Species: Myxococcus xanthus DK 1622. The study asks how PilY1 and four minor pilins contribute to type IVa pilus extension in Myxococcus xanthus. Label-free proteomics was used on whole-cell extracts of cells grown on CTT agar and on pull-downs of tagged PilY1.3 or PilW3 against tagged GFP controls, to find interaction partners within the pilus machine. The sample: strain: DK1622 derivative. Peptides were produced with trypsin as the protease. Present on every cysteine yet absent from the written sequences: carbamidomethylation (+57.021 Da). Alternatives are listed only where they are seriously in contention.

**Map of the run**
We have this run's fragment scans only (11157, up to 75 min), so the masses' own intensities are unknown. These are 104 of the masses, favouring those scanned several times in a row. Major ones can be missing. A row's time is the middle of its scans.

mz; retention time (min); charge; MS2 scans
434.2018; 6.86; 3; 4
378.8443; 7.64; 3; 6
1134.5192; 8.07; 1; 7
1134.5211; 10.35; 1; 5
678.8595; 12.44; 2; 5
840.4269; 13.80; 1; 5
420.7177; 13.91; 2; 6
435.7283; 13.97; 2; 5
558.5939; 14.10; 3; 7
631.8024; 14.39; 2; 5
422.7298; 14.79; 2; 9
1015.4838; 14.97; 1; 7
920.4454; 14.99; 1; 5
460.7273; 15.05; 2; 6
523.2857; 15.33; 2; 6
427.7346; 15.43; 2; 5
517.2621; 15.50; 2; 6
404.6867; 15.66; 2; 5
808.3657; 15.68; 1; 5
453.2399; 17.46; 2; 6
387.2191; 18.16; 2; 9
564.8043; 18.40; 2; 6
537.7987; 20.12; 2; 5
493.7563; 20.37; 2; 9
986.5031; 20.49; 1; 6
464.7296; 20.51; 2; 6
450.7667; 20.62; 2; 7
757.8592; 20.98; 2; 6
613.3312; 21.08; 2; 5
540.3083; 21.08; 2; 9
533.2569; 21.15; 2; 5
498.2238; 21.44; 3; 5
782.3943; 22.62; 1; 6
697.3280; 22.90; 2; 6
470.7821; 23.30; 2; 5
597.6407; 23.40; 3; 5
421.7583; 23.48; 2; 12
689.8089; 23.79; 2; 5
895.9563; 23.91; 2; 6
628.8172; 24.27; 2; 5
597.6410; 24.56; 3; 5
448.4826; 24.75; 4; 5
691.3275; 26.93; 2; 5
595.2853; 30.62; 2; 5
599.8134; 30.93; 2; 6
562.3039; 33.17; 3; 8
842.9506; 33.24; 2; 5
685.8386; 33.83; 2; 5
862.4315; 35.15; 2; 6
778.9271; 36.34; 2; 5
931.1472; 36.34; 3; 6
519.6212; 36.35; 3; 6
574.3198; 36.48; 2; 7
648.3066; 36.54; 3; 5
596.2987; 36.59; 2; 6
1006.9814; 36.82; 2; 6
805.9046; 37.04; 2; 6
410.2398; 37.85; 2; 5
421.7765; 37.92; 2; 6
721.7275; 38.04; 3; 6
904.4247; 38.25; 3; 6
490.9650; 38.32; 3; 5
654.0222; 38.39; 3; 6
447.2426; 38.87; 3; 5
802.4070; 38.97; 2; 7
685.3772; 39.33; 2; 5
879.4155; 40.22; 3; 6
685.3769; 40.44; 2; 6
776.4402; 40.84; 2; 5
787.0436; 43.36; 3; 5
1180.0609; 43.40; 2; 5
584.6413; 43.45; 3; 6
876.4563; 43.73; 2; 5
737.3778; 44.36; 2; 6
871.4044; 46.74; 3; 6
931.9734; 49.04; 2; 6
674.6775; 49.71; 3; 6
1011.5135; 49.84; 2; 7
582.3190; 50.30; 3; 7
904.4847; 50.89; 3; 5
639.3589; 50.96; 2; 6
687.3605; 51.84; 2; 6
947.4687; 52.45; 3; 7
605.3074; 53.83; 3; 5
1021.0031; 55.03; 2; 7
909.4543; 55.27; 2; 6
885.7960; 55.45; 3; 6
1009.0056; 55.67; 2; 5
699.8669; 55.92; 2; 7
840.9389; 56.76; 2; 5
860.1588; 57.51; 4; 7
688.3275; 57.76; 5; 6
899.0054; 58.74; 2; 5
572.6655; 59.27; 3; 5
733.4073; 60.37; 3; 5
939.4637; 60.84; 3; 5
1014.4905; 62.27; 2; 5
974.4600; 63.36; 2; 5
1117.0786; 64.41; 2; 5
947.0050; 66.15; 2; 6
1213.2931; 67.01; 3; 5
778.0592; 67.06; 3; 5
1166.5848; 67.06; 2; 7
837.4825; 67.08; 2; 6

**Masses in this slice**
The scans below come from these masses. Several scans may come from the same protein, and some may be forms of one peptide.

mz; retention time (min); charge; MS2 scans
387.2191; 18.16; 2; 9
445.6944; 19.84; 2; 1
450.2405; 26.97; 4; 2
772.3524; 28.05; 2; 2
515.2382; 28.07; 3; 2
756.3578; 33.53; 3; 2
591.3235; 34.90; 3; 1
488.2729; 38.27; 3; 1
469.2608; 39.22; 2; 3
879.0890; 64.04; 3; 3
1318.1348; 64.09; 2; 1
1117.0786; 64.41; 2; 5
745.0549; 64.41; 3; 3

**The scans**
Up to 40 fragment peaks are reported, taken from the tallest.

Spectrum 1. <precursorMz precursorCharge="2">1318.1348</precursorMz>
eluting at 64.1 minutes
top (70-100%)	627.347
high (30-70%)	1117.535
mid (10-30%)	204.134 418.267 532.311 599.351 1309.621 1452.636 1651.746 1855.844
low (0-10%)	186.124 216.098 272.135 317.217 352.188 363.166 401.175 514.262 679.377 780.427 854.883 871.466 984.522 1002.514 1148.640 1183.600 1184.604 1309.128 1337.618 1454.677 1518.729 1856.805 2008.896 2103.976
Interpreted peaks: {"204.134": "y_2+ +GK", "317.217": "y_3+ +L", "418.267": "y_4+ +T", "532.311": "y_5+ +N", "679.377": "y_6+ +F", "780.427": "y_7+ +T", "984.522": "y_9+ +GF", "1183.600": "y_11+ +AQ", "1518.729": "y_14+ +GYD", "2008.896": "y_18+", "272.135": "b_2+ +RD", "401.175": "b_3+ +E", "514.262": "b_4+ +L", "627.347": "b_5+ +L", "871.466": "b_7+ +PF", "1002.514": "b_8+ +M", "1117.535": "b_9+ +D", "1337.618": "b_11+ +GY", "1452.636": "b_12+ +D", "1651.746": "b_14+ +AQ", "854.883": "b_15++ +G", "1855.844": "b_16+ +F", "2103.976": "b_18+ +TF", "186.124": "y_2-H2O+", "599.351": "a_5+", "1309.128": "precursor-H2O++", "1309.621": "precursor-NH3++", "216.098": "int NT", "363.166": "int TFN", "1184.604": "y_11+ 13C"}
Possible peptides:
#1 RDELLPFMDGYDAQGFTFNTLGK, probability 99%

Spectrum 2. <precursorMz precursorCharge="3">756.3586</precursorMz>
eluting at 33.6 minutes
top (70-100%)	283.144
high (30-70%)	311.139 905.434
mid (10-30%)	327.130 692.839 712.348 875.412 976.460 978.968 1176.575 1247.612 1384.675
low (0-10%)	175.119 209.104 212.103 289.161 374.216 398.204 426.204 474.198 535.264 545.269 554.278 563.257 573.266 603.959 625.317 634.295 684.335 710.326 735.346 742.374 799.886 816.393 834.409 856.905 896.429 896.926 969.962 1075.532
Interpreted peaks: {"175.119": "y_1+ +R", "289.161": "y_2+ +N", "554.278": "y_4+ +QH", "625.317": "y_5+ +A", "712.348": "y_6+ +S", "875.412": "y_7+ +Y", "976.460": "y_8+ +T", "1075.532": "y_9+ +V", "1176.575": "y_10+ +T", "1247.612": "y_11+ +A", "1384.675": "y_12+ +H", "692.839": "y_12++", "742.374": "y_13++ +V", "799.886": "y_14++ +D", "856.905": "y_15++ +N", "905.434": "y_16++ +P", "603.959": "y_16+++", "978.968": "y_17++ +F", "311.139": "b_2+ +FY", "896.429": "y_16-H2O++", "896.926": "y_16-NH3++", "969.962": "y_17-H2O++", "283.144": "a_2+", "209.104": "int HA", "212.103": "int PN", "327.130": "int PND", "474.198": "int FPND", "563.257": "int PNDVH", "634.295": "int PNDVHA"}
Possible peptides:
#1 FYFPNDVHATVTYSAQHNR, probability 99%

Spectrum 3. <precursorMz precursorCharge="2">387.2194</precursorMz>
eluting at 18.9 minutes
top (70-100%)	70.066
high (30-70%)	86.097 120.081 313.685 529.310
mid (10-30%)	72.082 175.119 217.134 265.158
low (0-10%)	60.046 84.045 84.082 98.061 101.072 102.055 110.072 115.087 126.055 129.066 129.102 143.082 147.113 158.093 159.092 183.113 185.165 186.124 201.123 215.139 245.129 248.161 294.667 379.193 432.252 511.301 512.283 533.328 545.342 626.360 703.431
Interpreted peaks: {"175.119": "y_1+ +R", "432.252": "y_4+ +TGV", "529.310": "y_5+ +P", "265.158": "y_5++", "626.360": "y_6+ +P", "313.685": "y_6++", "245.129": "b_2+ +FP", "158.093": "y_1-NH3+", "511.301": "y_5-H2O+", "512.283": "y_5-NH3+", "217.134": "a_2+", "70.066": "immonium P", "72.082": "immonium V", "120.081": "immonium F"}
Possible peptides:
#1 FPPTGVR, probability 98%

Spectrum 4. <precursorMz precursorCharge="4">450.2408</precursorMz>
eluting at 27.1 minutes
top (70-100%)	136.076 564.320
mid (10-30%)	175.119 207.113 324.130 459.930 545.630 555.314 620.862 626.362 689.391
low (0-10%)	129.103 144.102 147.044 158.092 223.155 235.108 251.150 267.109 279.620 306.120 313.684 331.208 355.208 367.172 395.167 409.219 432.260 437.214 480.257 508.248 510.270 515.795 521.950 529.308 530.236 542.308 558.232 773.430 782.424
Interpreted peaks: {"175.119": "y_1+ +R", "331.208": "y_3+ +GV", "432.260": "y_4+ +T", "529.308": "y_5+ +P", "626.362": "y_6+ +P", "313.684": "y_6++", "773.430": "y_7+ +F", "515.795": "y_9++ +TR", "564.320": "y_10++ +P", "620.862": "y_11++ +L", "689.391": "y_12++ +H", "459.930": "y_12+++", "782.424": "y_14++ +GE", "521.950": "y_14+++", "545.630": "y_15+++ +A", "235.108": "b_2+ +YA", "558.232": "b_5+ +GEH", "279.620": "b_5++", "158.092": "y_1-NH3+", "555.314": "y_10-H2O++", "207.113": "a_2+", "530.236": "a_5+", "223.155": "int HL-CO", "251.150": "int HL", "267.109": "int EH", "306.120": "int GEH-H2O", "324.130": "int GEH", "355.208": "int PTR", "395.167": "int AGEH", "437.214": "int GEHL", "136.076": "immonium Y"}
Possible peptides:
#1 YAGEHLPTRFPPTGVR, probability 50%
#2 YAGEHIPTRFPPTGVR, probability 50%
Mass alone cannot separate the I and L versions.

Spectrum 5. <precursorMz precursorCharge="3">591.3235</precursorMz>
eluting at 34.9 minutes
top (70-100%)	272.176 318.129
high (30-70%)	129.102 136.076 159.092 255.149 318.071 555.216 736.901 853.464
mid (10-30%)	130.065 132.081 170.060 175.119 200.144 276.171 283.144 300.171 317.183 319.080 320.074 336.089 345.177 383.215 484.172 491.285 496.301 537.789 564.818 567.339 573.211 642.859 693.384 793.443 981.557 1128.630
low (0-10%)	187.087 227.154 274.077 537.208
Interpreted peaks: {"175.119": "y_1+ +R", "383.215": "y_3+ +AH", "496.301": "y_4+ +L", "567.339": "y_5+ +A", "853.464": "y_9+", "981.557": "y_10+ +K", "491.285": "y_10++", "1128.630": "y_11+ +F", "564.818": "y_11++", "642.859": "y_13++ +GV", "693.384": "y_14++ +T", "736.901": "y_15++ +S", "793.443": "y_16++ +L", "300.171": "b_2+ +WL", "272.176": "a_2+", "276.171": "int FK", "345.177": "int STGV", "159.092": "immonium W"}
Possible peptides:
#1 WLSTGVFKGGTAALAHR, probability 99%

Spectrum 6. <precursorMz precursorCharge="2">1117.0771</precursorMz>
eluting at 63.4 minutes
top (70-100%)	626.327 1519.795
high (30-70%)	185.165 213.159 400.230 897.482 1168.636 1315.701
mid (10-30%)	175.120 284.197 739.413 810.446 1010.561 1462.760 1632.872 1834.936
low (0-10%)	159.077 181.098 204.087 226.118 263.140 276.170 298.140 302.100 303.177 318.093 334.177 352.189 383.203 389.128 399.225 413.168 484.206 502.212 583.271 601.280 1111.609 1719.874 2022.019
Interpreted peaks: {"175.120": "y_1+ +R", "303.177": "y_2+ +Q", "400.230": "y_3+ +P", "626.327": "y_5+ +PE", "739.413": "y_6+ +L", "810.446": "y_7+ +A", "897.482": "y_8+ +S", "1010.561": "y_9+ +L", "1111.609": "y_10+ +T", "1168.636": "y_11+ +G", "1315.701": "y_12+ +F", "1462.760": "y_13+ +F", "1519.795": "y_14+ +G", "1632.872": "y_15+ +I", "1834.936": "y_17+ +DS", "213.159": "b_2+ +VI", "284.197": "b_3+ +A", "399.225": "b_4+ +D", "601.280": "b_6+ +DS", "383.203": "y_3-NH3+", "583.271": "b_6-H2O+", "185.165": "a_2+", "159.077": "int GT", "226.118": "int PQ", "302.100": "int ADD", "318.093": "int DDS", "389.128": "int ADDS"}
Possible peptides:
#1 VIADDSIGFFGTLSALPEPQR, probability 99%

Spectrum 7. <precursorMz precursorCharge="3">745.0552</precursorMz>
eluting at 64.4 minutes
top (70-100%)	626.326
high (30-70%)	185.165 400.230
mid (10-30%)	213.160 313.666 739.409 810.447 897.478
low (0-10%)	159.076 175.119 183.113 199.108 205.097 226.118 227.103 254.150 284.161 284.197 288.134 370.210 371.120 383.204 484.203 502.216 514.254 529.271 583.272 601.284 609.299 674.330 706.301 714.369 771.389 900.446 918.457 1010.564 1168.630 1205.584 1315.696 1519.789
The same neutral mass as scan 6, in a different charge state. Recurring here: scan 6's y_5+, y_6+, y_7+, y_8+, y_9+, y_11+, y_12+ and y_14+.
Interpreted peaks: {"175.119": "y_1+ +R", "400.230": "y_3+ +PQ", "529.271": "y_4+ +E", "626.326": "y_5+ +P", "313.666": "y_5++", "739.409": "y_6+ +L", "370.210": "y_6++", "810.447": "y_7+ +A", "897.478": "y_8+ +S", "1010.564": "y_9+ +L", "1168.630": "y_11+ +GT", "1315.696": "y_12+ +F", "1519.789": "y_14+ +GF", "213.160": "b_2+ +VI", "284.197": "b_3+ +A", "514.254": "b_5+ +DD", "601.284": "b_6+ +S", "714.369": "b_7+ +I", "771.389": "b_8+ +G", "918.457": "b_9+ +F", "383.204": "y_3-NH3+", "609.299": "y_5-NH3+", "583.272": "b_6-H2O+", "900.446": "b_9-H2O+", "1205.584": "b_12-H2O+", "185.165": "a_2+", "159.076": "int GT", "199.108": "int PE-CO", "205.097": "int GF", "226.118": "int PQ", "227.103": "int PE"}
Possible peptides:
#1 VIADDSIGFFGTLSALPEPQR, probability 99%

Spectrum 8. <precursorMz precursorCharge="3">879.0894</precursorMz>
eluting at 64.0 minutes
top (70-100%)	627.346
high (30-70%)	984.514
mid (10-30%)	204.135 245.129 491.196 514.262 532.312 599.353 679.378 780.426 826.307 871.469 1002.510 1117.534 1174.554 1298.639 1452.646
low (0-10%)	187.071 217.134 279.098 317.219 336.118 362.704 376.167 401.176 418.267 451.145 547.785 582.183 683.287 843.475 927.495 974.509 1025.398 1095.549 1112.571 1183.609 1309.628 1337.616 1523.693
The same neutral mass as scan 1, in a different charge state and at about the same time. The peaks in common include scan 1's y_2+, y_3+, y_4+, y_5+, y_6+, y_7+, y_9+ and y_11+.
Interpreted peaks: {"204.135": "y_2+ +GK", "317.219": "y_3+ +L", "418.267": "y_4+ +T", "532.312": "y_5+ +N", "679.378": "y_6+ +F", "780.426": "y_7+ +T", "927.495": "y_8+ +F", "984.514": "y_9+ +G", "1112.571": "y_10+ +Q", "1183.609": "y_11+ +A", "1298.639": "y_12+ +D", "401.176": "b_3+ +RDE", "514.262": "b_4+ +L", "627.346": "b_5+ +L", "362.704": "b_6++ +P", "871.469": "b_7+ +F", "1002.510": "b_8+ +M", "1117.534": "b_9+ +D", "1174.554": "b_10+ +G", "1337.616": "b_11+ +Y", "1452.646": "b_12+ +D", "1523.693": "b_13+ +A", "1095.549": "y_10-NH3+", "547.785": "y_10-H2O++", "599.353": "a_5+", "843.475": "a_7+", "974.509": "a_8+", "1309.628": "a_11+", "187.071": "int DA", "217.134": "int PF-CO", "245.129": "int PF", "279.098": "int YD", "336.118": "int DGY", "376.167": "int PFM", "451.145": "int DGYD", "491.196": "int PFMD"}
Possible peptides:
#1 RDELLPFMDGYDAQGFTFNTLGK, probability 99%

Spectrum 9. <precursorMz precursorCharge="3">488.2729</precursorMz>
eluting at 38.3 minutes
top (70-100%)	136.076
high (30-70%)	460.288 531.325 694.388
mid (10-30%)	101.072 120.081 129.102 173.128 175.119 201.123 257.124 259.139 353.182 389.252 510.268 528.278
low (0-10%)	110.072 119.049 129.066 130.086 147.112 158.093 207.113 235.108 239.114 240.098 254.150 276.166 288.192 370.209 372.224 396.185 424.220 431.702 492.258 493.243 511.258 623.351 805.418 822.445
Interpreted peaks: {"175.119": "y_1+ +R", "276.166": "y_2+ +T", "389.252": "y_3+ +L", "460.288": "y_4+ +A", "531.325": "y_5+ +A", "694.388": "y_6+ +Y", "822.445": "y_7+ +Q", "257.124": "b_2+ +QQ", "370.209": "b_3+ +L", "528.278": "b_5+ +AS", "158.093": "y_1-NH3+", "259.139": "y_2-NH3+", "372.224": "y_3-NH3+", "805.418": "y_7-NH3+", "239.114": "b_2-H2O+", "240.098": "b_2-NH3+", "353.182": "b_3-NH3+", "424.220": "b_4-NH3+", "510.268": "b_5-H2O+", "623.351": "b_6-H2O+", "101.072": "a_1+", "173.128": "int SL-CO", "201.123": "int SL", "207.113": "int YA-CO", "235.108": "int YA", "136.076": "immonium Y"}
Possible peptides:
#1 QQLASLQYAALTR, probability 99%

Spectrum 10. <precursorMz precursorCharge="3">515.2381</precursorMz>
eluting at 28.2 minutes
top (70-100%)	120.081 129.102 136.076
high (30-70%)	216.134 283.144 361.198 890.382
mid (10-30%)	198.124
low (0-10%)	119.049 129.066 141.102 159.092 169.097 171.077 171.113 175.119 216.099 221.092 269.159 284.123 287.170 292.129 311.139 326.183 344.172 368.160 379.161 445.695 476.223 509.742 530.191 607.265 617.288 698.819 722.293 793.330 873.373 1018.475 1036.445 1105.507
Interpreted peaks: {"175.119": "y_1+ +R", "361.198": "y_2+ +W", "476.223": "y_3+ +D", "607.265": "y_4+ +M", "722.293": "y_5+ +D", "793.330": "y_6+ +A", "890.382": "y_7+ +P", "445.695": "y_7++", "1018.475": "y_8+ +K", "509.742": "y_8++", "1105.507": "y_9+ +S", "617.288": "y_11++ +GA", "698.819": "y_12++ +Y", "311.139": "b_2+ +FY", "368.160": "b_3+ +G", "344.172": "y_2-NH3+", "283.144": "a_2+", "129.066": "int GA", "141.102": "int PA-CO", "169.097": "int PA", "198.124": "int SK-H2O", "216.099": "int GAS", "216.134": "int SK", "221.092": "int YG", "269.159": "int ASK-H2O", "284.123": "int PAD", "287.170": "int ASK", "292.129": "int YGA", "379.161": "int YGAS", "530.191": "int PADMD", "120.081": "immonium F", "136.076": "immonium Y", "159.092": "immonium W"}
Possible peptides:
#1 FYGASKPADMDWR, probability 99%

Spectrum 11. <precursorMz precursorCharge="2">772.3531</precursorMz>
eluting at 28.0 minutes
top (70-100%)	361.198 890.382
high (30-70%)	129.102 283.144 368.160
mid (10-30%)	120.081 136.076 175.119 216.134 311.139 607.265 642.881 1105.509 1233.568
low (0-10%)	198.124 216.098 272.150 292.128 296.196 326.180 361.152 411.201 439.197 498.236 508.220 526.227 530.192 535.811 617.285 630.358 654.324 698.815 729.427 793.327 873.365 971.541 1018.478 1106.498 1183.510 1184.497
Same neutral mass as scan 10, in a different charge state and at about the same time. Recurring here: that scan's y_2+, y_4+, y_6+, y_7+, y_8+, y_9+, y_11++ and y_12++.
Interpreted peaks: {"175.119": "y_1+ +R", "361.198": "y_2+ +W", "607.265": "y_4+ +MD", "793.327": "y_6+ +AD", "890.382": "y_7+ +P", "1018.478": "y_8+ +K", "1105.509": "y_9+ +S", "1233.568": "y_11+ +GA", "617.285": "y_11++", "698.815": "y_12++ +Y", "311.139": "b_2+ +FY", "368.160": "b_3+ +G", "439.197": "b_4+ +A", "526.227": "b_5+ +S", "654.324": "b_6+ +K", "1183.510": "b_11+", "508.220": "b_5-H2O+", "283.144": "a_2+", "411.201": "a_4+", "498.236": "a_5+", "198.124": "int SK-H2O", "216.098": "int GAS", "216.134": "int SK", "292.128": "int YGA", "530.192": "int PADMD", "120.081": "immonium F", "136.076": "immonium Y"}
Possible peptides:
#1 FYGASKPADMDWR, probability 99%

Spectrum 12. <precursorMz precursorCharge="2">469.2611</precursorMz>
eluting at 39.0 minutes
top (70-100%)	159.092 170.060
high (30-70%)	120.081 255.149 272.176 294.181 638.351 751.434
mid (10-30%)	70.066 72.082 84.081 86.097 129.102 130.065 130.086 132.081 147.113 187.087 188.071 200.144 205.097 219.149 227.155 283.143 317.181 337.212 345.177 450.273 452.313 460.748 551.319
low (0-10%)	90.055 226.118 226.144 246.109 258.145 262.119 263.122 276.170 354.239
Interpreted peaks: {"147.113": "y_1+ +K", "294.181": "y_2+ +F", "450.273": "y_4+ +GV", "551.319": "y_5+ +T", "638.351": "y_6+ +S", "751.434": "y_7+ +L", "129.102": "y_1-H2O+", "130.086": "y_1-NH3+", "276.170": "y_2-H2O+", "272.176": "a_2+", "460.748": "precursor-NH3++", "246.109": "int STG", "258.145": "int TGV", "345.177": "int STGV", "72.082": "immonium V", "84.081": "immonium K-NH3", "86.097": "immonium L/I", "120.081": "immonium F", "159.092": "immonium W"}
Possible peptides:
#1 WLSTGVFK, probability 99%

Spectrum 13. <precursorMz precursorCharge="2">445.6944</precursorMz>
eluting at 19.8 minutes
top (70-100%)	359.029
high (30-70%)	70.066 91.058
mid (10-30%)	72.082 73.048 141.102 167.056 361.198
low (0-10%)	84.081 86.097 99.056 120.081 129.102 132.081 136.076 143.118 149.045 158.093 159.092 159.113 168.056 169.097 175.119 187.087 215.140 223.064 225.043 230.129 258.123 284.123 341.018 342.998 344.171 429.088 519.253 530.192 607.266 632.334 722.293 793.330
Relative to scan 11, this peptide measures about 653.32 Da lighter. The peaks in common include scan 11's y_1+, y_2+, y_4+ and y_6+. Shifted by that mass: scan 11's b_11+ to 530.192 (b_5+ here).
Interpreted peaks: {"175.119": "y_1+ +R", "361.198": "y_2+ +W", "607.266": "y_4+ +MD", "722.293": "y_5+ +D", "793.330": "y_6+ +A", "169.097": "b_2+ +PA", "284.123": "b_3+ +D", "530.192": "b_5+ +MD", "158.093": "y_1-NH3+", "344.171": "y_2-NH3+", "141.102": "a_2+", "70.066": "immonium P", "159.092": "immonium W"}
Possible peptides:
#1 PADMDWR, probability 98%

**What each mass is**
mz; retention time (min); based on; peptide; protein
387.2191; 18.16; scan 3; FPPTGVR; Lipoprotein (Q1CXP7)
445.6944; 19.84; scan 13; PADMDWR; Lipoprotein (Q1CXP7)
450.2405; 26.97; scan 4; YAGEHLPTRFPPTGVR (I or L uncertain); Lipoprotein (Q1CXP7)
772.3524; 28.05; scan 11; FYGASKPADMDWR; Lipoprotein (Q1CXP7)
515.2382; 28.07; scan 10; FYGASKPADMDWR; Lipoprotein (Q1CXP7)
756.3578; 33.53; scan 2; FYFPNDVHATVTYSAQHNR; Lipoprotein (Q1CXP7)
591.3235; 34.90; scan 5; WLSTGVFKGGTAALAHR; Lipoprotein (Q1CXP7)
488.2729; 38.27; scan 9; QQLASLQYAALTR; Lipoprotein (Q1CXP7)
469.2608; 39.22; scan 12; WLSTGVFK; Lipoprotein (Q1CXP7)
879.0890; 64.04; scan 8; RDELLPFMDGYDAQGFTFNTLGK; Lipoprotein (Q1CXP7)
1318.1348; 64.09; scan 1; RDELLPFMDGYDAQGFTFNTLGK; Lipoprotein (Q1CXP7)
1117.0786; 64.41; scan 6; VIADDSIGFFGTLSALPEPQR; Lipoprotein (Q1CXP7)
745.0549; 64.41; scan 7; VIADDSIGFFGTLSALPEPQR; Lipoprotein (Q1CXP7)

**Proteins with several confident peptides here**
- Scans 1, 2, 3, 4, 5, 6, 7, 8, 9, 10, 11, 12 and 13: 10 peptides of Lipoprotein (MXAN_6709, Q1CXP7). These scans cover residues 145-157, 183-218, 240-275, 362-377 and 425-445 of its 485 residues.